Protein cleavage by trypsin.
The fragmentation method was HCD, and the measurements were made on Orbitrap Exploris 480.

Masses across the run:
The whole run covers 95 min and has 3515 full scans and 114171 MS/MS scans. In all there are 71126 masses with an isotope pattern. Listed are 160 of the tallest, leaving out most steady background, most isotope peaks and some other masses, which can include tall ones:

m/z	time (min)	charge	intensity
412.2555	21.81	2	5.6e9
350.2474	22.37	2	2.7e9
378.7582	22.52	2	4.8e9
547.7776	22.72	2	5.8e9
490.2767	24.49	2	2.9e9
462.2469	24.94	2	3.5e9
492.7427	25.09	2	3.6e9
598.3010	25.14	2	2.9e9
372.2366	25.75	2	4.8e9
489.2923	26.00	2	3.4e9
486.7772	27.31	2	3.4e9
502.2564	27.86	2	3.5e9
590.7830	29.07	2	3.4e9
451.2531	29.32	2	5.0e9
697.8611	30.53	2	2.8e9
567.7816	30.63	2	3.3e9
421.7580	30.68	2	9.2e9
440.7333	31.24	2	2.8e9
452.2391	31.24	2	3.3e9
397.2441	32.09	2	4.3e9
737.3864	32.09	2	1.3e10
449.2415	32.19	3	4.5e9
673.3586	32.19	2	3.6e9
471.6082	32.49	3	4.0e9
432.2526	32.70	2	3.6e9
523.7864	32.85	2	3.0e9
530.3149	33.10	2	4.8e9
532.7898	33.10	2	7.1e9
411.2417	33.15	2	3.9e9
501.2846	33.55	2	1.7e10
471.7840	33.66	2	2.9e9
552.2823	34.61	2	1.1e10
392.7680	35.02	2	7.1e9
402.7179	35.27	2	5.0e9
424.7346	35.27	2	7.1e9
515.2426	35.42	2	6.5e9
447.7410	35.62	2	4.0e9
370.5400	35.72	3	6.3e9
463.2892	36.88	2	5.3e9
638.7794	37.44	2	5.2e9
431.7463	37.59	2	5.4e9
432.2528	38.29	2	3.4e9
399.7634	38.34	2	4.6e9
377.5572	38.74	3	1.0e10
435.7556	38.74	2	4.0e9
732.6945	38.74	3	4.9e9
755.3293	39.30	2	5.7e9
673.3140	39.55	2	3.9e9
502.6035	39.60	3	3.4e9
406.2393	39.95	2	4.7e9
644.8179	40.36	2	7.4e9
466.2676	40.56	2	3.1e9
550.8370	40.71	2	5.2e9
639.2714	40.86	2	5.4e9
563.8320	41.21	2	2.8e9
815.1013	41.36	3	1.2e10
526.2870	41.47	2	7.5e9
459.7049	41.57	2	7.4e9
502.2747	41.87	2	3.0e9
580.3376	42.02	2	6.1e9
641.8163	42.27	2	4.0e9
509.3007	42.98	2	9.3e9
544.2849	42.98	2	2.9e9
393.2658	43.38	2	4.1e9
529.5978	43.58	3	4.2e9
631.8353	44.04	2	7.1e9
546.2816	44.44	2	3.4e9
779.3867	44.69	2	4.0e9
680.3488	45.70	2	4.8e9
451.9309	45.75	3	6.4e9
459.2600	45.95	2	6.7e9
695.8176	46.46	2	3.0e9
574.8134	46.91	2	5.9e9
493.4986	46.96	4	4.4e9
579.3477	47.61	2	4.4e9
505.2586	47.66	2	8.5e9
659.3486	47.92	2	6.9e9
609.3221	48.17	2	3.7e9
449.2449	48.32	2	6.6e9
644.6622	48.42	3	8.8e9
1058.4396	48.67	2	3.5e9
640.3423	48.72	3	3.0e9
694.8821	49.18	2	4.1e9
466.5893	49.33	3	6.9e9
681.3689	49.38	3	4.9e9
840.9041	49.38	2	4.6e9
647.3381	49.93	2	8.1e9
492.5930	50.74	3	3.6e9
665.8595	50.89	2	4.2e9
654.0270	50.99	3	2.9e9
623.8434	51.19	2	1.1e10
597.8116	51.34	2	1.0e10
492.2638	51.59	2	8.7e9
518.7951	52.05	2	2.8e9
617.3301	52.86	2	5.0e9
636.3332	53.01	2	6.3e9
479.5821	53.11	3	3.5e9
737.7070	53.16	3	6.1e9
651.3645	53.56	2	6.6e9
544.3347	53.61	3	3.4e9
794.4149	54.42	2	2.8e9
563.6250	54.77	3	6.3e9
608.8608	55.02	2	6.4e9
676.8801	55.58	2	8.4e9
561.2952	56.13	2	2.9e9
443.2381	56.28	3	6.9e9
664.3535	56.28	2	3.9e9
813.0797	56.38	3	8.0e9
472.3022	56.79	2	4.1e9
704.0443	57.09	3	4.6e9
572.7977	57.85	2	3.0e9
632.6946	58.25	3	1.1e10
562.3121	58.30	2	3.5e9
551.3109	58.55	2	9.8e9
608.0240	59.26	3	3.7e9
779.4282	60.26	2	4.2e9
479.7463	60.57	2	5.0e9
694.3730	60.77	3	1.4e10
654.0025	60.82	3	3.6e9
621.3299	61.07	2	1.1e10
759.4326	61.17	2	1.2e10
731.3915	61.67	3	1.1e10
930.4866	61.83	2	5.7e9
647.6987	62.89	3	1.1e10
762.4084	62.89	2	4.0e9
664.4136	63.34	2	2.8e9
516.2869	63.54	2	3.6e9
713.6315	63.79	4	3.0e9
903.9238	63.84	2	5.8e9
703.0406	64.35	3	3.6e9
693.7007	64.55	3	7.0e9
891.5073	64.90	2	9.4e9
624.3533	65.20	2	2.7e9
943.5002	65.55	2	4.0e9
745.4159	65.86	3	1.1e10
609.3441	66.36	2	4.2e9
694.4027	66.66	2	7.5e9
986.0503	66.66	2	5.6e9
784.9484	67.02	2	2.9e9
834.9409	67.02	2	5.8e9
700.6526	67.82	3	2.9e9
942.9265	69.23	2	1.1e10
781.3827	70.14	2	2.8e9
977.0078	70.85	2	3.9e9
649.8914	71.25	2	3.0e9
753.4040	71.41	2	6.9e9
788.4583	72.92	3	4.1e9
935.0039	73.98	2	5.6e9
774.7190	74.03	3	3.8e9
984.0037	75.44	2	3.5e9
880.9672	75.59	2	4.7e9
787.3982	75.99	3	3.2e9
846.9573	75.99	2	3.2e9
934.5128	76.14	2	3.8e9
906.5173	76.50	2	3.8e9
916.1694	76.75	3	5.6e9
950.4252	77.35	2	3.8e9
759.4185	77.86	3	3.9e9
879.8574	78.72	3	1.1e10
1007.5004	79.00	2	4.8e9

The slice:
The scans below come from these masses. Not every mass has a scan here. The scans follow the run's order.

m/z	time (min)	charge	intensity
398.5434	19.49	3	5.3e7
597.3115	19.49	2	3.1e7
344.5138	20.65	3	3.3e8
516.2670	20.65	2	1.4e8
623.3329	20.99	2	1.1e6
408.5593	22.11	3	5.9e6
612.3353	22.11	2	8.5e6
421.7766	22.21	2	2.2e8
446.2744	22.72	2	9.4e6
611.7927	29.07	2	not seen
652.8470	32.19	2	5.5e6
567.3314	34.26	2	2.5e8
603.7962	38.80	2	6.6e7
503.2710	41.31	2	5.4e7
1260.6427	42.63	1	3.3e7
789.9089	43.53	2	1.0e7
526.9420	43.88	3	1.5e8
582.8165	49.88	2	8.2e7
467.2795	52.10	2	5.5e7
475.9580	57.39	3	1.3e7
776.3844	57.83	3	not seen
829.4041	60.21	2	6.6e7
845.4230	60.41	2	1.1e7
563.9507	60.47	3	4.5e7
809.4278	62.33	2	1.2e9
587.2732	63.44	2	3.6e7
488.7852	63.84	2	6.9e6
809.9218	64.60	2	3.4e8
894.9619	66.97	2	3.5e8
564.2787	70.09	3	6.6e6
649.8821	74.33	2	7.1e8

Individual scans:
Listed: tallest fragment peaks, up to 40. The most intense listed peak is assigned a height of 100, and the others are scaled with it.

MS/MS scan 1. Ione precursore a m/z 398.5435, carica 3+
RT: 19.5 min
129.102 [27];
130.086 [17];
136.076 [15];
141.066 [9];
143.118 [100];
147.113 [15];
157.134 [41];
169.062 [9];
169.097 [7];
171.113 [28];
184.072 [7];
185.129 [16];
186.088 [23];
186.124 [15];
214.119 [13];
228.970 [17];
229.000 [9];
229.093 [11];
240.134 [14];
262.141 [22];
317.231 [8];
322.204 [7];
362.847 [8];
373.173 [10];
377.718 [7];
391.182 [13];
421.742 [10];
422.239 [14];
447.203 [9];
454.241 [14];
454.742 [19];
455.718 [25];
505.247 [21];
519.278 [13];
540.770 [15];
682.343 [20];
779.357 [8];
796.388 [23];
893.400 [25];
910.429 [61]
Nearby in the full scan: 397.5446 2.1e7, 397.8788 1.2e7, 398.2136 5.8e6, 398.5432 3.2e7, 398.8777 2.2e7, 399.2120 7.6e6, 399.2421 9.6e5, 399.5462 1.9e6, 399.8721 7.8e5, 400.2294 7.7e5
Sequence: LAVNNYKEDK
Conf.: secure, 99%
Annotation: 147.11 = y1; 262.14 = y2; 391.18 = y3; 519.28 = y4; 682.34 = y5; 796.39 = y6; 910.43 = y7; 455.72 = y7++; 505.25 = y8++; 540.77 = y9++; 185.13 = b2; 129.10 = y1-H2O; 130.09 = y1-NH3; 373.17 = y3-H2O; 779.36 = y6-NH3; 893.40 = y7-NH3; 447.20 = y7-NH3++; 157.13 = a2; 143.12 = AV-CO internal; 171.11 = AV internal; 186.12 = VN-CO internal; 214.12 = VN internal; 229.09 = NN internal; 136.08 = immonium Y

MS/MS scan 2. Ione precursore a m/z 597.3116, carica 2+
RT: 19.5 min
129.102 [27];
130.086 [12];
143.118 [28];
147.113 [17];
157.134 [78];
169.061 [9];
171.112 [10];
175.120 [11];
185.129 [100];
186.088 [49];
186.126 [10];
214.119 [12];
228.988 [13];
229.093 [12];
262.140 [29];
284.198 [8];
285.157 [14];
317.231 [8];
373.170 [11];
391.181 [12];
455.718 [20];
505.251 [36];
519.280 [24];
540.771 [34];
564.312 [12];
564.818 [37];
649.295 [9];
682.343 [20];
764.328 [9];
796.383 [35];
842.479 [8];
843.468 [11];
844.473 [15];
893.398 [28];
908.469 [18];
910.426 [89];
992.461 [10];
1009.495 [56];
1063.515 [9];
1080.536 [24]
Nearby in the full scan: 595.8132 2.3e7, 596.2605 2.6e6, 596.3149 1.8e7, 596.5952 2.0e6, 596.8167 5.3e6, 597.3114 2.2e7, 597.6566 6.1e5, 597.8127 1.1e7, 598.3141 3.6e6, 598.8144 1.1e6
The same neutral mass as scan 1, in a different charge state and at about the same time. Shared peaks include scan 1's y3, y4, y5, y6, y7, y7++, y8++ and y9++.
Sequence: LAVNNYKEDK
Conf.: secure, 99%
Annotation: 147.11 = y1; 262.14 = y2; 391.18 = y3; 519.28 = y4; 682.34 = y5; 796.38 = y6; 910.43 = y7; 455.72 = y7++; 1009.50 = y8; 505.25 = y8++; 1080.54 = y9; 540.77 = y9++; 185.13 = b2; 284.20 = b3; 129.10 = y1-H2O; 130.09 = y1-NH3; 373.17 = y3-H2O; 893.40 = y7-NH3; 992.46 = y8-NH3; 1063.52 = y9-NH3; 157.13 = a2; 143.12 = AV-CO internal; 171.11 = AV internal; 214.12 = VN internal; 229.09 = NN internal; 285.16 = AVN internal

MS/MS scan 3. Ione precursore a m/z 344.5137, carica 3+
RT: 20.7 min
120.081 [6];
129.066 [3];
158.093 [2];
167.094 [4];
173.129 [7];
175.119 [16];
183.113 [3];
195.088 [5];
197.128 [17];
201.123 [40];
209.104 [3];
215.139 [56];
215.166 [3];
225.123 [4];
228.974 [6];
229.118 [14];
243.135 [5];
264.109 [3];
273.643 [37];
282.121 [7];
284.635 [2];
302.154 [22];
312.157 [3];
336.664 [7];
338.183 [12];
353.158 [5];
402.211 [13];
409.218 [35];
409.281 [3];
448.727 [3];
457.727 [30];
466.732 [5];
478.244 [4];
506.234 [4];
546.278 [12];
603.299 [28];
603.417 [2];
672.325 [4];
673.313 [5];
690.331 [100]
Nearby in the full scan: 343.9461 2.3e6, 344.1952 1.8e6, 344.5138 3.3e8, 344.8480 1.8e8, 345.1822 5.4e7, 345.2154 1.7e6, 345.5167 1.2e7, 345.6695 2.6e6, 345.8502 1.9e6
Sequence: VEISGHAYR
Conf.: secure, 99%
Annotation: 175.12 = y1; 338.18 = y2; 409.22 = y3; 546.28 = y4; 273.64 = y4++; 603.30 = y5; 302.15 = y5++; 690.33 = y6; 402.21 = y7++; 466.73 = y8++; 229.12 = b2; 312.16 = b6++; 158.09 = y1-NH3; 672.33 = y6-H2O; 336.66 = y6-H2O++; 457.73 = y8-H2O++; 201.12 = a2; 167.09 = GH-CO internal; 195.09 = GH internal; 209.10 = HA internal; 215.14 = EI-CO internal; 225.12 = EI-H2O internal; 243.14 = EI internal; 264.11 = SGH-H2O internal; 282.12 = SGH internal; 353.16 = SGHA internal

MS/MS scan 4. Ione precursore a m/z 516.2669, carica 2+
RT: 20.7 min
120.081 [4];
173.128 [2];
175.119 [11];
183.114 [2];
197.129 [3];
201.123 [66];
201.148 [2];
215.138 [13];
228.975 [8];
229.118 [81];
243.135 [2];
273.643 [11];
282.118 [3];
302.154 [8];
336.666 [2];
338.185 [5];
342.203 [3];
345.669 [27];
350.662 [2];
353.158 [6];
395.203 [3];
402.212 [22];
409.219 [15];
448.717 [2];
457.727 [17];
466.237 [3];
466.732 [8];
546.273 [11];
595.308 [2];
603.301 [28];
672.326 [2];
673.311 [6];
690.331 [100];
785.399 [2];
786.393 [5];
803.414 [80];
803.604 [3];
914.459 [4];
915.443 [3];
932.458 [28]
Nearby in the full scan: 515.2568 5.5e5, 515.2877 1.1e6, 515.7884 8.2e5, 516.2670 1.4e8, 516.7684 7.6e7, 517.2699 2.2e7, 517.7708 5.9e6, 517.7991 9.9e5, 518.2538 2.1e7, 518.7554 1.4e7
The same neutral mass as scan 3, in a different charge state and at about the same time. The peaks in common include scan 3's y3, y4, y4++, y5, y5++, y6, y7++ and y8++.
Sequence: VEISGHAYR
Conf.: secure, 99%
Annotation: 175.12 = y1; 338.19 = y2; 409.22 = y3; 546.27 = y4; 273.64 = y4++; 603.30 = y5; 302.15 = y5++; 690.33 = y6; 345.67 = y6++; 803.41 = y7; 402.21 = y7++; 932.46 = y8; 466.73 = y8++; 229.12 = b2; 342.20 = b3; 672.33 = y6-H2O; 673.31 = y6-NH3; 336.67 = y6-H2O++; 785.40 = y7-H2O; 786.39 = y7-NH3; 457.73 = y8-H2O++; 201.12 = a2; 215.14 = EI-CO internal; 243.14 = EI internal; 282.12 = SGH internal; 353.16 = SGHA internal; 395.20 = ISGH internal

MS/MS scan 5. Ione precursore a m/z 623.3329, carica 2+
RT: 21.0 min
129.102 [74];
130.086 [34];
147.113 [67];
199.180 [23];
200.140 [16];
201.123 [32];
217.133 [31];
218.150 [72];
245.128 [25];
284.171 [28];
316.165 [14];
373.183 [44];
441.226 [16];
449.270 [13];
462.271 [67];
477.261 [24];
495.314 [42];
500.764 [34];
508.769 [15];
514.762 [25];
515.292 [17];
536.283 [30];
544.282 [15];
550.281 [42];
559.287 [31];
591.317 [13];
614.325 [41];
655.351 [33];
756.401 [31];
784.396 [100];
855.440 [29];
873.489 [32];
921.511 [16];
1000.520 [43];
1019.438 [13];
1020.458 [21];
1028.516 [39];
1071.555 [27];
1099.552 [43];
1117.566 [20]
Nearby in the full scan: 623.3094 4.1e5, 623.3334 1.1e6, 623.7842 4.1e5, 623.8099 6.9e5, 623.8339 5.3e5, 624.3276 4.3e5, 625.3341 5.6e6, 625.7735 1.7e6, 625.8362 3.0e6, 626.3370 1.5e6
Sequence: SERPGKEPFAK
Conf.: secure, 99%
Annotation: 147.11 = y1; 218.15 = y2; 462.27 = y4; 591.32 = y5; 873.49 = y8; 515.29 = y9++; 373.18 = b3; 655.35 = b6; 784.40 = b7; 441.23 = b8++; 1028.52 = b9; 514.76 = b9++; 1099.55 = b10; 550.28 = b10++; 129.10 = y1-H2O; 130.09 = y1-NH3; 200.14 = y2-H2O; 201.12 = y2-NH3; 756.40 = a7; 1000.52 = a9; 1071.56 = a10; 614.33 = p-H2O++; 217.13 = PF-CO internal; 245.13 = PF internal; 316.17 = PFA internal

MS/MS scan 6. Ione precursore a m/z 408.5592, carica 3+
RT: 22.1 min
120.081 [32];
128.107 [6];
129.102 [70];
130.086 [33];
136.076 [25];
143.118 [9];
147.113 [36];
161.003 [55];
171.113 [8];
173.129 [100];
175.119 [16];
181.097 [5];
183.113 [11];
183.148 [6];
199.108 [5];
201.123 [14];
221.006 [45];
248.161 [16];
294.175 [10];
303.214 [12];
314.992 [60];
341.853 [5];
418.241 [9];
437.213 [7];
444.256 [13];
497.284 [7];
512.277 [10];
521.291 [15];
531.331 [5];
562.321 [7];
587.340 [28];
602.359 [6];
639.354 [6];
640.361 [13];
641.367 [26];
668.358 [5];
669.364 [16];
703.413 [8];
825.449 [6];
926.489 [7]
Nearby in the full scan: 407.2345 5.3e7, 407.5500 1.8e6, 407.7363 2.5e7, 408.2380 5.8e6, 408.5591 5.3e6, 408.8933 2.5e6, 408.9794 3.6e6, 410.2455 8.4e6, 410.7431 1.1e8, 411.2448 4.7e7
Sequence: SIPTTHPIETK
Conf.: secure, 99%
Annotation: 147.11 = y1; 248.16 = y2; 587.34 = y5; 294.18 = y5++; 825.45 = y7; 926.49 = y8; 512.28 = y9++; 341.85 = y9+++; 201.12 = b2; 129.10 = y1-H2O; 130.09 = y1-NH3; 183.11 = b2-H2O; 173.13 = a2; 437.21 = PTTH internal

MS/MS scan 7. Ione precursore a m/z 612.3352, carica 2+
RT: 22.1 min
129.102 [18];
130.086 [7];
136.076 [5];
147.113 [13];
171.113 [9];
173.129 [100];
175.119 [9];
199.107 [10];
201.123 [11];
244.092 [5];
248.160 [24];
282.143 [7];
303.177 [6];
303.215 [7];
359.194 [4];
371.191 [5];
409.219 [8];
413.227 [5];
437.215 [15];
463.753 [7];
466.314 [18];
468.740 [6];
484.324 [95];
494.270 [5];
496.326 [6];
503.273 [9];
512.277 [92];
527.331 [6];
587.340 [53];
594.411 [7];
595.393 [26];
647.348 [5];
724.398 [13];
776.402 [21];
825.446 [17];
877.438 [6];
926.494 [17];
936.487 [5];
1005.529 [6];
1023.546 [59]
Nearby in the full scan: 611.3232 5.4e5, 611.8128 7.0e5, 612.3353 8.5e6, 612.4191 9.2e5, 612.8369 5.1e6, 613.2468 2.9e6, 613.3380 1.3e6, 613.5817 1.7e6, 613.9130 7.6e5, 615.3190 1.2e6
The same neutral mass as scan 6, at another charge and at about the same time. Recurring here: that scan's b2, y1, y2, y5, y7, y8 and y9++.
Sequence: SIPTTHPIETK
Conf.: secure, 99%
Annotation: 147.11 = y1; 248.16 = y2; 587.34 = y5; 724.40 = y6; 825.45 = y7; 413.23 = y7++; 926.49 = y8; 463.75 = y8++; 1023.55 = y9; 512.28 = y9++; 201.12 = b2; 129.10 = y1-H2O; 130.09 = y1-NH3; 359.19 = y3-H2O; 1005.53 = y9-H2O; 503.27 = y9-H2O++; 173.13 = a2; 171.11 = PT-CO internal; 199.11 = PT internal; 437.22 = PTTH internal; 647.35 = PTTHPI internal

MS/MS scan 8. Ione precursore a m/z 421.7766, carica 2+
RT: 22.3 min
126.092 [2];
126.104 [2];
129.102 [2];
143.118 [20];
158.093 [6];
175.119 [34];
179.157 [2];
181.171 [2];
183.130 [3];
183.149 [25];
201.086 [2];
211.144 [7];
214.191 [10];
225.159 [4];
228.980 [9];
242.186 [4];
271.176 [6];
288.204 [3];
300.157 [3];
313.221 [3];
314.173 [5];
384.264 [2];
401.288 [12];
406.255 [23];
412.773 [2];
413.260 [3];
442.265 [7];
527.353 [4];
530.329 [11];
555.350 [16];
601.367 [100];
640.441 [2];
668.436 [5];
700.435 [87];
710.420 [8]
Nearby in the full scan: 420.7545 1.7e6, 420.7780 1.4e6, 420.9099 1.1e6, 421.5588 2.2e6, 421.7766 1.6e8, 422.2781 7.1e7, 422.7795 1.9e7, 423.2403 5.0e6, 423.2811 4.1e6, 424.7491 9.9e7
Sequence: K[Methyl]VAELIR
Conf.: probable, 90%
Annotation: 175.12 = y1; 288.20 = y2; 401.29 = y3; 530.33 = y4; 601.37 = y5; 700.44 = y6; 242.19 = b2; 313.22 = b3; 442.27 = b4; 555.35 = b5; 668.44 = b6; 158.09 = y1-NH3; 271.18 = y2-NH3; 384.26 = y3-NH3; 225.16 = b2-NH3; 214.19 = a2; 527.35 = a5; 640.44 = a6; 412.77 = p-H2O++; 413.26 = p-NH3++; 201.09 = AE internal; 300.16 = VAE internal; 314.17 = AEL internal

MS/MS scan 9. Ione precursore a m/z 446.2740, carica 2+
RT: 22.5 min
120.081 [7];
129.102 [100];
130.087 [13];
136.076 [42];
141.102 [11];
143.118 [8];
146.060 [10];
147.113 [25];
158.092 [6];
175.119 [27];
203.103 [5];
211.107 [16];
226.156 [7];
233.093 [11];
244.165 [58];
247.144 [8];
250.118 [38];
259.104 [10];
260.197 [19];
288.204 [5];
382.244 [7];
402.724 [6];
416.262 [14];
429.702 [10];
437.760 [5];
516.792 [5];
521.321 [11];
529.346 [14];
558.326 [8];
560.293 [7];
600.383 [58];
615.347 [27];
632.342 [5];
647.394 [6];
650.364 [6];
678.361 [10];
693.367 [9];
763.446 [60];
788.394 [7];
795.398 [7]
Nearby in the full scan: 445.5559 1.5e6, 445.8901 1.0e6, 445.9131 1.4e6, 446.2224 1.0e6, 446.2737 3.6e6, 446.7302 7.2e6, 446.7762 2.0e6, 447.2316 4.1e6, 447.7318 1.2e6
Sequence: KYAIAAVR
Conf.: probable, 95%
Annotation: 175.12 = y1; 416.26 = y4; 529.35 = y5; 600.38 = y6; 763.45 = y7; 158.09 = y1-NH3; 437.76 = p-NH3++; 136.08 = immonium Y

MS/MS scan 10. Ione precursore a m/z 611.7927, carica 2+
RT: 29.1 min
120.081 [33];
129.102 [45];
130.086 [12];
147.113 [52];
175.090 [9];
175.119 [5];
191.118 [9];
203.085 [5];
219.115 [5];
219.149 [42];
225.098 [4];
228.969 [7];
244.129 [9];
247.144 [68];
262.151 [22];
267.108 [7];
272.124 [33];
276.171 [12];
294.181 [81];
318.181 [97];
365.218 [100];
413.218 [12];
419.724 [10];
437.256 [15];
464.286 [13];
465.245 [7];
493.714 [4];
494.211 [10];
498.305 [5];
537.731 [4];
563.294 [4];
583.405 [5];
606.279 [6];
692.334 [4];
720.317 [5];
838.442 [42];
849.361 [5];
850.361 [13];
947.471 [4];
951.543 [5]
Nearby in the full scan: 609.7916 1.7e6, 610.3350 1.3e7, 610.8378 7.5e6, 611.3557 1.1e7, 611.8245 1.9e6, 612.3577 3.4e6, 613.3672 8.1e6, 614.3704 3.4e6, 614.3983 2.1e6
Sequence: MAEEGIIQGM[Oxidation]K
Conf.: uncertain, 55%
Runners-up: other (uncertain, 45%)
Annotation: 147.11 = y1; 203.09 = b2; 129.10 = y1-H2O; 130.09 = y1-NH3; 175.09 = a2

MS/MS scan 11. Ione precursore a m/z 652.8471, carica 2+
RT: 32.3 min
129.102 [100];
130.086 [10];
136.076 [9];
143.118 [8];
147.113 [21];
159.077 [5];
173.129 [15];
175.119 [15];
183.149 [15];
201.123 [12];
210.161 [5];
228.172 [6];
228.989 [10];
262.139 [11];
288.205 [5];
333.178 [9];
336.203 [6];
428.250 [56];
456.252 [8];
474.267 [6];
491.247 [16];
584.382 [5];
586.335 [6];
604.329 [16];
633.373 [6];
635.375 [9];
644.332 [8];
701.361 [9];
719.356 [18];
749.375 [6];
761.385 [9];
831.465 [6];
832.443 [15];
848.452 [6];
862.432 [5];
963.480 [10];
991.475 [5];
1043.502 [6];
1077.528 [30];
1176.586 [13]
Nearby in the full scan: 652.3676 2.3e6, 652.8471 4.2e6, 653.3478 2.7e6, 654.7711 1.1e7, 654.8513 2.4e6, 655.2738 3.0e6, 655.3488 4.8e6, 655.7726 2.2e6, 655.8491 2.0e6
Sequence: KVNMIDLGTADK
Conf.: secure, 99%
Annotation: 147.11 = y1; 262.14 = y2; 333.18 = y3; 491.25 = y5; 604.33 = y6; 719.36 = y7; 832.44 = y8; 963.48 = y9; 1077.53 = y10; 1176.59 = y11; 228.17 = b2; 586.34 = b5; 701.36 = b6; 129.10 = y1-H2O; 130.09 = y1-NH3; 210.16 = b2-H2O; 644.33 = p-NH3++

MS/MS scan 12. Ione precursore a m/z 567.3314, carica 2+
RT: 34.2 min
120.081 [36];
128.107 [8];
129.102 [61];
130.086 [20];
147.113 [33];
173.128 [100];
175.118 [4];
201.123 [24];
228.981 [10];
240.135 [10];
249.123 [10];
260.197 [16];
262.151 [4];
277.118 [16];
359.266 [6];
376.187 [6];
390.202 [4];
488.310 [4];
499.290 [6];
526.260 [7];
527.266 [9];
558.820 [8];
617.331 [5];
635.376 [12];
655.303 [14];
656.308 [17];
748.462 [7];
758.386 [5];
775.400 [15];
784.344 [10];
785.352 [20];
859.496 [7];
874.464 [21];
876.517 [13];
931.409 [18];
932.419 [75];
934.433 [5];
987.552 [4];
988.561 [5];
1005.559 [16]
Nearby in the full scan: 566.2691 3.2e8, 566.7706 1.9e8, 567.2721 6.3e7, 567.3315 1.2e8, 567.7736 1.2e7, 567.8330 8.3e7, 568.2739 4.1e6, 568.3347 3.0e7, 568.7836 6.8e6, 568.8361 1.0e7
Sequence: KEQLFEVIK
Conf.: secure, 99%
Annotation: 147.11 = y1; 260.20 = y2; 359.27 = y3; 488.31 = y4; 635.38 = y5; 748.46 = y6; 876.52 = y7; 1005.56 = y8; 499.29 = b4; 775.40 = b6; 874.46 = b7; 987.55 = b8; 129.10 = y1-H2O; 130.09 = y1-NH3; 859.50 = y7-NH3; 240.14 = b2-H2O; 558.82 = p-NH3++; 376.19 = FEV internal; 390.20 = LFE internal; 120.08 = immonium F; 988.56 = b8 M+1

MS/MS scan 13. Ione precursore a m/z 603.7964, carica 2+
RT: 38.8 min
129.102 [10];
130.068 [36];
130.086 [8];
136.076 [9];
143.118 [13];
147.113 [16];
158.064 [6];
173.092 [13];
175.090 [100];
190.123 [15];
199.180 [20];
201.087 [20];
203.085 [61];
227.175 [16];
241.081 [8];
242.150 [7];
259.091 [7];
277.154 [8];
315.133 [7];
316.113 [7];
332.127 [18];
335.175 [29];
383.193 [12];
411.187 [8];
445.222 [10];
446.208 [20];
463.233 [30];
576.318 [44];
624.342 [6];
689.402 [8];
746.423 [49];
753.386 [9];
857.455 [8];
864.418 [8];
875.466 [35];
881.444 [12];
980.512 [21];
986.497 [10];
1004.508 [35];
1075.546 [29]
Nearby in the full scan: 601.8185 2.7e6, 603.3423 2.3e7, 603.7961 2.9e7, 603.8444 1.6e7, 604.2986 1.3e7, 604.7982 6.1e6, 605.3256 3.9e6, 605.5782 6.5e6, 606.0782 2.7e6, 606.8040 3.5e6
Sequence: MAEEGIIQGMK
Conf.: secure, 99%
Annotation: 147.11 = y1; 335.18 = y3; 463.23 = y4; 576.32 = y5; 689.40 = y6; 746.42 = y7; 875.47 = y8; 1004.51 = y9; 1075.55 = y10; 203.09 = b2; 332.13 = b3; 129.10 = y1-H2O; 130.09 = y1-NH3; 445.22 = y4-H2O; 446.21 = y4-NH3; 857.46 = y8-H2O; 986.50 = y9-H2O; 175.09 = a2; 173.09 = AE-CO internal; 199.18 = II-CO internal; 201.09 = AE internal; 227.18 = II internal; 241.08 = EE-H2O internal; 242.15 = IQ internal; 259.09 = EE internal; 316.11 = EEG internal

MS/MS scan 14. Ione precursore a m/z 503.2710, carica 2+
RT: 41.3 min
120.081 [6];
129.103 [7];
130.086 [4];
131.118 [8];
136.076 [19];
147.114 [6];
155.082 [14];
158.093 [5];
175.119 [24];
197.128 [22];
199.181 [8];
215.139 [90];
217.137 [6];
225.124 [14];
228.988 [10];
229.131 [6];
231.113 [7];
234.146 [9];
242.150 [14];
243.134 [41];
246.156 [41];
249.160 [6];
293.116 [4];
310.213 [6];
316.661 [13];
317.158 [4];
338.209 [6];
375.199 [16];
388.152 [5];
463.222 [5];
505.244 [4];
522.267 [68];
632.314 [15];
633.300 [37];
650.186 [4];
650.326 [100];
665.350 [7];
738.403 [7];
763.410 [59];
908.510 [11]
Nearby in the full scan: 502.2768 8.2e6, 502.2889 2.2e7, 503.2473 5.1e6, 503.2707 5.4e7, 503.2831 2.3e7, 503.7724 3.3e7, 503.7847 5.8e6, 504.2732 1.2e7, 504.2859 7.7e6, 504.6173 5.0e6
Sequence: ELIQFEAR
Conf.: secure, 98%
Annotation: 175.12 = y1; 246.16 = y2; 375.20 = y3; 522.27 = y4; 650.33 = y5; 763.41 = y6; 243.13 = b2; 158.09 = y1-NH3; 229.13 = y2-NH3; 505.24 = y4-NH3; 632.31 = y5-H2O; 633.30 = y5-NH3; 316.66 = y5-H2O++; 225.12 = b2-H2O; 338.21 = b3-H2O; 215.14 = a2; 242.15 = IQ internal; 120.08 = immonium F

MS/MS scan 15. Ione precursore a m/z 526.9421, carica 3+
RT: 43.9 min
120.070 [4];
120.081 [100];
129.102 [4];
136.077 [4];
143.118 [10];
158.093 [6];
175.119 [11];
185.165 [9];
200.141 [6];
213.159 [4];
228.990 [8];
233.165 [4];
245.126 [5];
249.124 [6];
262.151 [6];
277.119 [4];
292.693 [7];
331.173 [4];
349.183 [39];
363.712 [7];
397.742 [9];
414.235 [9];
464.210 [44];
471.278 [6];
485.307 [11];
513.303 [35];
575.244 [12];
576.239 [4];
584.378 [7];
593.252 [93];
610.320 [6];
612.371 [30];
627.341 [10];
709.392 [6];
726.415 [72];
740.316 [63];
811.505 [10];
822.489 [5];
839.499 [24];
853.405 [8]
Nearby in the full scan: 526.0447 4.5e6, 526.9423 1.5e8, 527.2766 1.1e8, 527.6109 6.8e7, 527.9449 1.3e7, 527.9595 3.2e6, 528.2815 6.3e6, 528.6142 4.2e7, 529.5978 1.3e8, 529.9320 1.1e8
Sequence: unassigned

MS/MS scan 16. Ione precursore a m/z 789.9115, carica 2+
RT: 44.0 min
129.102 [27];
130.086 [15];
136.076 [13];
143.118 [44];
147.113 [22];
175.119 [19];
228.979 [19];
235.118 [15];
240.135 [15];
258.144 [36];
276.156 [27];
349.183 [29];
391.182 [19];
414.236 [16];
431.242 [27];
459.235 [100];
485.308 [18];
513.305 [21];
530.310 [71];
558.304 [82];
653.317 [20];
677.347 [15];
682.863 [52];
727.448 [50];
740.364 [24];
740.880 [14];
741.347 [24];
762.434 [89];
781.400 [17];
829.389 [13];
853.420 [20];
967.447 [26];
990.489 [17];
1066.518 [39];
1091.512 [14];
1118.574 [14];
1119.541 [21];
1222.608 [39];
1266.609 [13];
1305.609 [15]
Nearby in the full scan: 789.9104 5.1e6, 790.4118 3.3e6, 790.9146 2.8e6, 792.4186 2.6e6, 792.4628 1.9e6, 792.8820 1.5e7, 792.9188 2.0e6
Sequence: not identified

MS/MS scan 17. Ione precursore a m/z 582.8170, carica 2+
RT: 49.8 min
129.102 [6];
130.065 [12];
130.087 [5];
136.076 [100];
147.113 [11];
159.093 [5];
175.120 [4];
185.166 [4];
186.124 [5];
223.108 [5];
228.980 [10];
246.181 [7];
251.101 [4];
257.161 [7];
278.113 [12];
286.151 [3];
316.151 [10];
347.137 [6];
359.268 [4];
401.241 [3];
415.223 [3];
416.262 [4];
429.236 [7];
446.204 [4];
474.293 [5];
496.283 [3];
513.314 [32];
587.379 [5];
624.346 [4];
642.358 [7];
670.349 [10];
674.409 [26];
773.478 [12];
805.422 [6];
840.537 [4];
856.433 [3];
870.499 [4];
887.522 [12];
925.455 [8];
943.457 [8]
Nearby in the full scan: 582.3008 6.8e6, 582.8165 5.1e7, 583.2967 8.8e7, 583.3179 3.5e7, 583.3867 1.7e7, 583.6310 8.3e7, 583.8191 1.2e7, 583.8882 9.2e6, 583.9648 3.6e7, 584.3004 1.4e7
Sequence: GGYNVSLDLVK
Conf.: secure, 99%
Annotation: 147.11 = y1; 246.18 = y2; 359.27 = y3; 474.29 = y4; 587.38 = y5; 674.41 = y6; 773.48 = y7; 887.52 = y8; 278.11 = b3; 129.10 = y1-H2O; 130.09 = y1-NH3; 870.50 = y8-NH3; 316.15 = SLD internal; 429.24 = SLDL internal; 136.08 = immonium Y

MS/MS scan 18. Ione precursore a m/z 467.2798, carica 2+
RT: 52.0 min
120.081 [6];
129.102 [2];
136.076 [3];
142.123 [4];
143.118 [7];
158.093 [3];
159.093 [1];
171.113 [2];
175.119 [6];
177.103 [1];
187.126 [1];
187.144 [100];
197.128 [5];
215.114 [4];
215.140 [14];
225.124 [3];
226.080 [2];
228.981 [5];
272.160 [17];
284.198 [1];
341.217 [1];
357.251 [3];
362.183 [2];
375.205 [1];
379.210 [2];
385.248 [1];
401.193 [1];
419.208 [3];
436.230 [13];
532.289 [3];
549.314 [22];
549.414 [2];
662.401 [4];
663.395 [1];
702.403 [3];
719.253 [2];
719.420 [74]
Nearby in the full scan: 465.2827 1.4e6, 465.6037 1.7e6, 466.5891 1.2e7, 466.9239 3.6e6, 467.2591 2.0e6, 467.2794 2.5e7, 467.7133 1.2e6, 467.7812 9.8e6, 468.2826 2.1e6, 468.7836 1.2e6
Sequence: TIGIIGFGR
Conf.: secure, 99%
Annotation: 175.12 = y1; 379.21 = y3; 436.23 = y4; 549.31 = y5; 662.40 = y6; 719.42 = y7; 215.14 = b2; 272.16 = b3; 385.25 = b4; 158.09 = y1-NH3; 215.11 = y2-NH3; 362.18 = y3-NH3; 419.21 = y4-NH3; 532.29 = y5-NH3; 702.40 = y7-NH3; 197.13 = b2-H2O; 187.14 = a2; 357.25 = a4; 143.12 = IG-CO internal; 171.11 = IG internal; 284.20 = IGI internal; 341.22 = GIIG internal; 375.21 = IGFG internal; 120.08 = immonium F

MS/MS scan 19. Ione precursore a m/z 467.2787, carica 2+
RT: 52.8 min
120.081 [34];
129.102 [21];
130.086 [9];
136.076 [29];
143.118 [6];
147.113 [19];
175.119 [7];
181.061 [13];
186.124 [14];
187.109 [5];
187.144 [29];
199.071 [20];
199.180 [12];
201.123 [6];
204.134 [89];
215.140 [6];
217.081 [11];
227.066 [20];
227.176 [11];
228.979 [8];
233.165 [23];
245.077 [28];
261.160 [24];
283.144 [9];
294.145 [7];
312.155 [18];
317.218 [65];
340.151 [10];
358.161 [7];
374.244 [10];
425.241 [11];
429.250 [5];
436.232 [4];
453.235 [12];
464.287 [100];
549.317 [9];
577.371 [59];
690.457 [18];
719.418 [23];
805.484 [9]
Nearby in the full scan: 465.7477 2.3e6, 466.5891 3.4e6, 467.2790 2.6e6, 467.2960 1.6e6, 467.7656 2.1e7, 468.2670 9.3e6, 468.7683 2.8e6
Same precursor as scan 18. Recurring here: scan 18's b2, y1, y4, y5 and y7.
Sequence: TIGIIGFGR
Conf.: probable, 90%
Annotation: 175.12 = y1; 436.23 = y4; 549.32 = y5; 719.42 = y7; 215.14 = b2; 187.14 = a2; 120.08 = immonium F

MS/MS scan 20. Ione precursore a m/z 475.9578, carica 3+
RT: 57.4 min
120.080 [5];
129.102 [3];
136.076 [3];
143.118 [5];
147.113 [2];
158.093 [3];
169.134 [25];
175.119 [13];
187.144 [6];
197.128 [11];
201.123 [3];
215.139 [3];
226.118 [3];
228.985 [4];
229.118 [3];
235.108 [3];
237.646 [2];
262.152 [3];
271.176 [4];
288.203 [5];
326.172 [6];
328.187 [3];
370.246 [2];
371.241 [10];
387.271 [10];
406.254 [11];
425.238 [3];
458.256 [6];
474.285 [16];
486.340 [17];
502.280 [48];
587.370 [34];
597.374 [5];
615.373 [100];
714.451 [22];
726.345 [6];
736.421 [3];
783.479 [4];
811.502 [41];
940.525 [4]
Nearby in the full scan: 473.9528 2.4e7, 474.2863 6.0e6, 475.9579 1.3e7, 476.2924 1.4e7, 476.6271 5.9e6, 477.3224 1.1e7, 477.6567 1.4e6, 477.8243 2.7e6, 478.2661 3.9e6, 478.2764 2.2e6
Sequence: R[Methyl]LAM[Oxidation]IPVEVVLR
Conf.: probable, 85%
Runners-up: other (outside chance, 15%)
Annotation: 175.12 = y1; 288.20 = y2; 387.27 = y3; 486.34 = y4; 714.45 = y6; 811.50 = y7; 502.28 = b4; 940.53 = b8; 158.09 = y1-NH3; 271.18 = y2-NH3; 370.25 = y3-NH3; 597.37 = y5-H2O; 474.29 = a4; 169.13 = PV-CO internal; 197.13 = PV internal; 201.12 = VE-CO internal; 229.12 = VE internal; 326.17 = PVE internal; 328.19 = VEV internal; 425.24 = PVEV internal

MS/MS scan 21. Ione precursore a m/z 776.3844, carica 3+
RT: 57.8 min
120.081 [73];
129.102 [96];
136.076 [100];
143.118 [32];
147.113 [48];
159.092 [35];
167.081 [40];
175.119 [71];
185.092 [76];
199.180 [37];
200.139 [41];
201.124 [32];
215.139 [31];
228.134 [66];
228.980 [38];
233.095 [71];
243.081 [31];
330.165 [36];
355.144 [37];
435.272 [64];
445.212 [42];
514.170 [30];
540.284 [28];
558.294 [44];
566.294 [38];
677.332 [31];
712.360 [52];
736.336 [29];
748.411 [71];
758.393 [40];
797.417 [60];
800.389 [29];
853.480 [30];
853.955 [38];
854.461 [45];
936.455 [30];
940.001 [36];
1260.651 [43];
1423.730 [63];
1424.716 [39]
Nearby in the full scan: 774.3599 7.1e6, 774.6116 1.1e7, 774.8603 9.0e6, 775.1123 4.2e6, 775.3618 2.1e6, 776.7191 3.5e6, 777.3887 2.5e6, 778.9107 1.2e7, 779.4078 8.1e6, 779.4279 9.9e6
Sequence: EMGMTAIAVYSEADK[Methyl]YAVHVK
Conf.: outside chance, 20%
Runners-up: EMGMTAIAVYSEAD[Methyl]KYAVHVK (outside chance, 10%); EMGMTAIAVYSE[Methyl]ADKYAVHVK (outside chance, 5%); other (favoured, 65%)
These differ only in where the modification sits.
Annotation for the leading candidate: 147.11 = y1; 1260.65 = y11; 1423.73 = y12; 712.36 = y12++; 797.42 = y14++; 853.96 = y15++; 940.00 = y17++; 129.10 = y1-H2O; 243.08 = b2-H2O; 233.10 = a2; 136.08 = immonium Y; 854.46 = y15++ M+1

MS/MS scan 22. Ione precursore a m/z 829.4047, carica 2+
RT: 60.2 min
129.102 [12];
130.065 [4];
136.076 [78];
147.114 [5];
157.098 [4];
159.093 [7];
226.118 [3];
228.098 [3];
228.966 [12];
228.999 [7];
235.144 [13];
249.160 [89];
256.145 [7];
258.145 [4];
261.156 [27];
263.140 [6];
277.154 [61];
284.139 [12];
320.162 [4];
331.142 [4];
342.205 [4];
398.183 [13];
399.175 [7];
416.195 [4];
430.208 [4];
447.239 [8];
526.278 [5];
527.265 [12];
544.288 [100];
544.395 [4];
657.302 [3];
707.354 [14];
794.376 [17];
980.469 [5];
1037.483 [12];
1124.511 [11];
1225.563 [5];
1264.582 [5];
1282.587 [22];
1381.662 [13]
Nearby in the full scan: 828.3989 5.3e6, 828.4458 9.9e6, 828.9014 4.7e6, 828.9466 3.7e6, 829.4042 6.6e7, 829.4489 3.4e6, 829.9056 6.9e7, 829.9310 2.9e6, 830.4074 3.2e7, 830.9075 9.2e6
Sequence: IYVGTSGWSYPWNK
Conf.: secure, 99%
Annotation: 147.11 = y1; 261.16 = y2; 447.24 = y3; 544.29 = y4; 707.35 = y5; 794.38 = y6; 980.47 = y7; 1037.48 = y8; 1124.51 = y9; 1225.56 = y10; 1282.59 = y11; 1381.66 = y12; 277.15 = b2; 129.10 = y1-H2O; 430.21 = y3-NH3; 526.28 = y4-H2O; 527.27 = y4-NH3; 1264.58 = y11-H2O; 249.16 = a2; 157.10 = VG internal; 235.14 = YV-CO internal; 256.15 = PW-CO internal; 258.15 = VGT internal; 263.14 = YV internal; 284.14 = PW internal; 320.16 = YVG internal; 331.14 = SGW internal; 398.18 = PWN internal; 136.08 = immonium Y; 159.09 = immonium W

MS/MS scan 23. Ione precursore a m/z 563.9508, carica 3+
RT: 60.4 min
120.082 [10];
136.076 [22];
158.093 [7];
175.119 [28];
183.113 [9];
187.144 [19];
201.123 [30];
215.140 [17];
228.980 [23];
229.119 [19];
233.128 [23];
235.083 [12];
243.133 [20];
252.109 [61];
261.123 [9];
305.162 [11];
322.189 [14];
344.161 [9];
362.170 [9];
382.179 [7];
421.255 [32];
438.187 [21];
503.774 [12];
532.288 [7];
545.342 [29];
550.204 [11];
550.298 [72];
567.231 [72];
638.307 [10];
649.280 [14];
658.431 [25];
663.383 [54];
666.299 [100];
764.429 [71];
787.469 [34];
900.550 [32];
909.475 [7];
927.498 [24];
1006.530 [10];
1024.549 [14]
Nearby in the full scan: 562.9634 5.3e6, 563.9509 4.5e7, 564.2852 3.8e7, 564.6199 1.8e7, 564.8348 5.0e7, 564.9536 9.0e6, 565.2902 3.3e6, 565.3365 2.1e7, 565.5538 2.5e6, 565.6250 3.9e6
Sequence: NHWEVPYTLEVFR
Conf.: secure, 99%
Annotation: 175.12 = y1; 322.19 = y2; 421.26 = y3; 550.30 = y4; 663.38 = y5; 764.43 = y6; 927.50 = y7; 1024.55 = y8; 252.11 = b2; 438.19 = b3; 567.23 = b4; 666.30 = b5; 382.18 = b6++; 158.09 = y1-NH3; 305.16 = y2-NH3; 532.29 = y4-H2O; 909.48 = y7-H2O; 1006.53 = y8-H2O; 503.77 = y8-H2O++; 235.08 = b2-NH3; 550.20 = b4-NH3; 638.31 = a5; 187.14 = TL-CO internal; 201.12 = EV-CO internal; 215.14 = TL internal; 229.12 = EV internal; 233.13 = PY-CO internal; 243.13 = LE internal; 261.12 = PY internal; 344.16 = PYT-H2O internal; 362.17 = PYT internal; 120.08 = immonium F; 136.08 = immonium Y

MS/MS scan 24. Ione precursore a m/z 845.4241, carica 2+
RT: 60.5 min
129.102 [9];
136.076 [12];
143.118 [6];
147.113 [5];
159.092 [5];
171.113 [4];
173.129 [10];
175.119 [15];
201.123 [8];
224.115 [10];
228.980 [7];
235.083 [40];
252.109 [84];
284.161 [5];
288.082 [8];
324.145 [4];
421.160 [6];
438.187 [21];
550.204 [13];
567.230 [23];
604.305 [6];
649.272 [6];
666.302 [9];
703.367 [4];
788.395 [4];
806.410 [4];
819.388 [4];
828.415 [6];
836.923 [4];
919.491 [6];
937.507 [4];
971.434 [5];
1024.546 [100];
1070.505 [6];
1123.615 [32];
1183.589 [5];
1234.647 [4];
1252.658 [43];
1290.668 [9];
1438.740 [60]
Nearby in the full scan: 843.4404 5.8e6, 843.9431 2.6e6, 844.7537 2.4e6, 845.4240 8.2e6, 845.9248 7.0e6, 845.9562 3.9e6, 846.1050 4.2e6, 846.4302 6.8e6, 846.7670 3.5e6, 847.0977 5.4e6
Same neutral mass as scan 23, at another charge and at about the same time. Shared peaks include scan 23's b2, b3, b4, b5, y1 and y8.
Sequence: NHWEVPYTLEVFR
Conf.: secure, 99%
Annotation: 175.12 = y1; 1024.55 = y8; 1123.62 = y9; 1252.66 = y10; 1438.74 = y11; 788.40 = y12++; 252.11 = b2; 438.19 = b3; 567.23 = b4; 666.30 = b5; 1234.65 = y10-H2O; 235.08 = b2-NH3; 421.16 = b3-NH3; 550.20 = b4-NH3; 649.27 = b5-NH3; 224.12 = a2; 324.15 = HW internal; 703.37 = PYTLEV internal; 136.08 = immonium Y; 159.09 = immonium W

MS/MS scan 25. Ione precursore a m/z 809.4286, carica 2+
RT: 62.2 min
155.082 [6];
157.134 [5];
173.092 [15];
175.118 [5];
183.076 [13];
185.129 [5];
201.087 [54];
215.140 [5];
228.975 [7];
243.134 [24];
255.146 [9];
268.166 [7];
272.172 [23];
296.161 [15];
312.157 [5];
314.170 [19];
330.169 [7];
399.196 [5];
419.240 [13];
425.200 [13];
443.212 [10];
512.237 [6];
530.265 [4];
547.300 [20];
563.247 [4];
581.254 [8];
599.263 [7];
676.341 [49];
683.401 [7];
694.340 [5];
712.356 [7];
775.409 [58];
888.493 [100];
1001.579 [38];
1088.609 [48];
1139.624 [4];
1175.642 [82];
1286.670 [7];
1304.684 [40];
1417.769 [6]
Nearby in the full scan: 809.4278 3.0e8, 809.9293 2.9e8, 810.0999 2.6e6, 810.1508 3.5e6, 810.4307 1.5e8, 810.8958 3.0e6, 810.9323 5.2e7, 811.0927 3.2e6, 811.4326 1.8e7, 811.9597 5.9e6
Sequence: EALESSILVEQFPR
Conf.: secure, 99%
Annotation: 175.12 = y1; 272.17 = y2; 419.24 = y3; 547.30 = y4; 676.34 = y5; 775.41 = y6; 888.49 = y7; 1001.58 = y8; 1088.61 = y9; 1175.64 = y10; 1304.68 = y11; 1417.77 = y12; 201.09 = b2; 314.17 = b3; 443.21 = b4; 255.15 = y2-NH3; 1286.67 = y11-H2O; 183.08 = b2-H2O; 296.16 = b3-H2O; 425.20 = b4-H2O; 512.24 = b5-H2O; 599.26 = b6-H2O; 712.36 = b7-H2O; 173.09 = a2; 157.13 = AL-CO internal; 185.13 = AL internal; 215.14 = LE-CO internal; 243.13 = LE internal; 312.16 = LES-H2O internal; 330.17 = LES internal

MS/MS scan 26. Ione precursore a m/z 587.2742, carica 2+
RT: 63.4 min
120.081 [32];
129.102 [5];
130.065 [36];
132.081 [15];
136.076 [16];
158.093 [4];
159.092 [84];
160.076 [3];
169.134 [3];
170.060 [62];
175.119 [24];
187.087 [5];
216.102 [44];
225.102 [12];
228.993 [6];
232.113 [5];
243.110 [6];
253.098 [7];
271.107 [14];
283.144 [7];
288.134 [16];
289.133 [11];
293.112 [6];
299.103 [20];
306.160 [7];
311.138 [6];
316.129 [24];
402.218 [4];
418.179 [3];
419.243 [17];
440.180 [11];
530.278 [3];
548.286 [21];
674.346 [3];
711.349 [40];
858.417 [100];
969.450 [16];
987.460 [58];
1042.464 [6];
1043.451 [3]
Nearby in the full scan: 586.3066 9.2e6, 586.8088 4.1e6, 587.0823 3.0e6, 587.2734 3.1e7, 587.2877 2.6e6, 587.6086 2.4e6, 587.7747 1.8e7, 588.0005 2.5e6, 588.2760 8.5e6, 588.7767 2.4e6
Sequence: WEFYEIMR
Conf.: secure, 99%
Annotation: 175.12 = y1; 306.16 = y2; 419.24 = y3; 548.29 = y4; 711.35 = y5; 858.42 = y6; 987.46 = y7; 316.13 = b2; 158.09 = y1-NH3; 289.13 = y2-NH3; 402.22 = y3-NH3; 530.28 = y4-H2O; 969.45 = y7-H2O; 288.13 = a2; 283.14 = FY-CO internal; 293.11 = YE internal; 311.14 = FY internal; 440.18 = EFY internal; 120.08 = immonium F; 136.08 = immonium Y; 159.09 = immonium W

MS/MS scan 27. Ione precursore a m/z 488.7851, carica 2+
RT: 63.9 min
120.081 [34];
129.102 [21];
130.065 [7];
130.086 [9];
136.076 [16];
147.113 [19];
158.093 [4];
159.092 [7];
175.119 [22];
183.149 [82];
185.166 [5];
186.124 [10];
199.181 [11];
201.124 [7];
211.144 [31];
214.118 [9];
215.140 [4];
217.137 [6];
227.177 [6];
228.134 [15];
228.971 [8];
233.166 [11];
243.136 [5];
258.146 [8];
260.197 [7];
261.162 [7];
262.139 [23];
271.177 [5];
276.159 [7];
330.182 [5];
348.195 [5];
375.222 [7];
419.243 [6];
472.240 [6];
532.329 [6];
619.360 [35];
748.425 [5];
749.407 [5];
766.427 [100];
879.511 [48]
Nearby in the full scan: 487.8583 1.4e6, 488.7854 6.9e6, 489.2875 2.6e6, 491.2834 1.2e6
Sequence: PLFSLMLR
Conf.: secure, 99%
Annotation: 175.12 = y1; 419.24 = y3; 532.33 = y4; 619.36 = y5; 766.43 = y6; 879.51 = y7; 211.14 = b2; 158.09 = y1-NH3; 271.18 = y2-NH3; 749.41 = y6-NH3; 183.15 = a2; 201.12 = SL internal; 233.17 = LF-CO internal; 261.16 = LF internal; 330.18 = LFS-H2O internal; 348.20 = LFS internal; 120.08 = immonium F

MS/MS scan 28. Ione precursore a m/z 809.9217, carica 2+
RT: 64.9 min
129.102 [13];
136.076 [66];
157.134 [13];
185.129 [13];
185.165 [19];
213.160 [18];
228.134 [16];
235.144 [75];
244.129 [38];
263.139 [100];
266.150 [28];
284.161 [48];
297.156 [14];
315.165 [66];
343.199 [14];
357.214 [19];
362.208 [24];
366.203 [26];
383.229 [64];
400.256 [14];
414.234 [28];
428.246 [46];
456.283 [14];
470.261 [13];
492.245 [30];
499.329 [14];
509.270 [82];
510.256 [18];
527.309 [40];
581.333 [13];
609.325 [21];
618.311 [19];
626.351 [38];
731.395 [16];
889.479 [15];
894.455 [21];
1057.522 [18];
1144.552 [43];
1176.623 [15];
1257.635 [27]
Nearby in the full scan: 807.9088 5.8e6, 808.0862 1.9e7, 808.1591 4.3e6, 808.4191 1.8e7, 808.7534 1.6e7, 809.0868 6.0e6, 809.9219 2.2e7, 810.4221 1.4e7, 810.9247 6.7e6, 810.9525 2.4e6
Sequence: EALESSILVEQ[Deamidated]FPR
Conf.: outside chance, 25%
Runners-up: other (favoured, 75%)
Annotation: 889.48 = y7; 1176.62 = y10

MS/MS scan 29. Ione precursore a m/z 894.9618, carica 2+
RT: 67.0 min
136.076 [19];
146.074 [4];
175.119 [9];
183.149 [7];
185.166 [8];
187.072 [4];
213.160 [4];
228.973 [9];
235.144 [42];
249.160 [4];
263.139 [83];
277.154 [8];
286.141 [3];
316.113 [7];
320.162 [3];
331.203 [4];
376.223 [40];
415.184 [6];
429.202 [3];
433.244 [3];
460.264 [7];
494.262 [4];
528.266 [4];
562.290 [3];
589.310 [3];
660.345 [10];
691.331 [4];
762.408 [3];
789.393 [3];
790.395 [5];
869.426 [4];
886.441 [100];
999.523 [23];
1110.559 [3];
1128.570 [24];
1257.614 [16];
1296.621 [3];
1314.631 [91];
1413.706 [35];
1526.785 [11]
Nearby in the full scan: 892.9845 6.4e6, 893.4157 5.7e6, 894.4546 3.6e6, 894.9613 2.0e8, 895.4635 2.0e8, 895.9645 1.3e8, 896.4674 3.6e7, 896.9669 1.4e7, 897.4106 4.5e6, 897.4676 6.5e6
Sequence: no reliable match

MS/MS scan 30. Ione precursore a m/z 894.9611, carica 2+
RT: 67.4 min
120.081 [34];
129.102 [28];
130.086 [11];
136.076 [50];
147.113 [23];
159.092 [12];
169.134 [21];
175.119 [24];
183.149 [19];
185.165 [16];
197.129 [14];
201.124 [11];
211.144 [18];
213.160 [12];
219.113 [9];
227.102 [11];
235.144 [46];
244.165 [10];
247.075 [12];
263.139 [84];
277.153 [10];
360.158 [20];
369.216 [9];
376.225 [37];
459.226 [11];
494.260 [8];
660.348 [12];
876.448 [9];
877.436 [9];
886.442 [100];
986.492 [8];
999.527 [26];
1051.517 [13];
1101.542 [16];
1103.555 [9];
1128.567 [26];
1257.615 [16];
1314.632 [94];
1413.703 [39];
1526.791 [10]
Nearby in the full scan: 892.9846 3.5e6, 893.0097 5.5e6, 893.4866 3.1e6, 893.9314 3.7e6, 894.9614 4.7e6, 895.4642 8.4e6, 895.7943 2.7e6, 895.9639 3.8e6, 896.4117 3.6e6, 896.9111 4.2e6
Sequence: unassigned

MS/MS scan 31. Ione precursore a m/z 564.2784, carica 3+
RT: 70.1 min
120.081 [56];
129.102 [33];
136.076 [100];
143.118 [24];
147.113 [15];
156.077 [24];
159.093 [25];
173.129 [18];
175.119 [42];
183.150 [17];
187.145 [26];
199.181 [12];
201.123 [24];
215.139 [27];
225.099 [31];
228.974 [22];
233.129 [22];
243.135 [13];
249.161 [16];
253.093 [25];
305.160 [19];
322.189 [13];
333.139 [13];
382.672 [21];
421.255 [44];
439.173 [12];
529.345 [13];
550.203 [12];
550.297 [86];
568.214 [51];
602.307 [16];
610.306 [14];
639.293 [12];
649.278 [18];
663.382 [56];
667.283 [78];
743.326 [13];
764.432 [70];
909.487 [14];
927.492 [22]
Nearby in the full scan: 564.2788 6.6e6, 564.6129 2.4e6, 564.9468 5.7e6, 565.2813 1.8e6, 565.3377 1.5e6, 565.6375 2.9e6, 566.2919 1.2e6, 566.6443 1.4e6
Compared with scan 24, this peptide measures about 0.98 Da heavier. Recurring here: that scan's y1. Shifted by that mass: that scan's b2 to 253.09, b3 to 439.17, b4 to 568.21, b5 to 667.28.
Sequence: N[Deamidated]HWEVPYTLEVFR
Conf.: secure, 98%
Annotation: 175.12 = y1; 322.19 = y2; 421.26 = y3; 550.30 = y4; 663.38 = y5; 764.43 = y6; 927.49 = y7; 253.09 = b2; 439.17 = b3; 568.21 = b4; 667.28 = b5; 382.67 = b6++; 305.16 = y2-NH3; 909.49 = y7-H2O; 550.20 = b4-H2O; 649.28 = b5-H2O; 225.10 = a2; 187.15 = TL-CO internal; 215.14 = TL internal; 243.14 = LE internal; 120.08 = immonium F; 136.08 = immonium Y; 159.09 = immonium W

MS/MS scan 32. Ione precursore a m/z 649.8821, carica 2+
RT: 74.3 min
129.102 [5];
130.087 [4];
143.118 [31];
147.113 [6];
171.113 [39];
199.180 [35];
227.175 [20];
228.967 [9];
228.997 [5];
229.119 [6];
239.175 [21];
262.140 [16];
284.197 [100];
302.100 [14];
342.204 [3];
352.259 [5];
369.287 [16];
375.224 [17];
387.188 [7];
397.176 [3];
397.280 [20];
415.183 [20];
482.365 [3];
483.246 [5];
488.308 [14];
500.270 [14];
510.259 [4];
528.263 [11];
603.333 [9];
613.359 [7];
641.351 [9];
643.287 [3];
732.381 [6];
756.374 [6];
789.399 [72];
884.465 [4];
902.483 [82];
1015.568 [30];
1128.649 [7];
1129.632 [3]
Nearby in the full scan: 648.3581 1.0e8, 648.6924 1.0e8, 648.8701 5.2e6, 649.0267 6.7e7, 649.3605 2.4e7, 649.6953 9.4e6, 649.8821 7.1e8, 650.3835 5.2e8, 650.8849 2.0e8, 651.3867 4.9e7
Sequence: GLLILGEDLLDK
Conf.: secure, 99%
Annotation: 147.11 = y1; 262.14 = y2; 375.22 = y3; 488.31 = y4; 603.33 = y5; 732.38 = y6; 789.40 = y7; 902.48 = y8; 1015.57 = y9; 1128.65 = y10; 171.11 = b2; 284.20 = b3; 397.28 = b4; 129.10 = y1-H2O; 130.09 = y1-NH3; 884.47 = y8-H2O; 143.12 = a2; 369.29 = a4; 199.18 = LL-CO internal; 227.18 = LL internal; 229.12 = DL internal; 302.10 = GED internal; 342.20 = DLL internal; 415.18 = LGED internal

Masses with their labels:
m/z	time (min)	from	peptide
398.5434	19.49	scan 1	LAVNNYKEDK
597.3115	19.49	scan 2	LAVNNYKEDK
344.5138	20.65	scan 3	VEISGHAYR
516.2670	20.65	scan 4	VEISGHAYR
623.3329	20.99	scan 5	SERPGKEPFAK
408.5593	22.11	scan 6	SIPTTHPIETK
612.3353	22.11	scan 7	SIPTTHPIETK
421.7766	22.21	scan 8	K[Methyl]VAELIR
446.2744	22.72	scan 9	KYAIAAVR
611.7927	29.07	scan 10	MAEEGIIQGM[Oxidation]K (uncertain)
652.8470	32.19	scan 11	KVNMIDLGTADK
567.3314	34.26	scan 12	KEQLFEVIK
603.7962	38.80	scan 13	MAEEGIIQGMK
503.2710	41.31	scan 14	ELIQFEAR
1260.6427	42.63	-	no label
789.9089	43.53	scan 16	no label
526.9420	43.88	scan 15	no label
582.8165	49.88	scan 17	GGYNVSLDLVK
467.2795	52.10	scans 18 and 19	TIGIIGFGR
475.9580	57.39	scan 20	R[Methyl]LAM[Oxidation]IPVEVVLR
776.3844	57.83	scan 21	EMGMTAIAVYSEADK[Methyl]YAVHVK (only a guess)
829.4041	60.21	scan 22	IYVGTSGWSYPWNK
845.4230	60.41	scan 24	NHWEVPYTLEVFR
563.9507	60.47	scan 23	NHWEVPYTLEVFR
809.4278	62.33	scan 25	EALESSILVEQFPR
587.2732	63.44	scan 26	WEFYEIMR
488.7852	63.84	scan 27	PLFSLMLR
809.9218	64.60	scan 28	EALESSILVEQ[Deamidated]FPR (only a guess)
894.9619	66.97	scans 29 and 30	no label
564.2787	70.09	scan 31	N[Deamidated]HWEVPYTLEVFR
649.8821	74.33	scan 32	GLLILGEDLLDK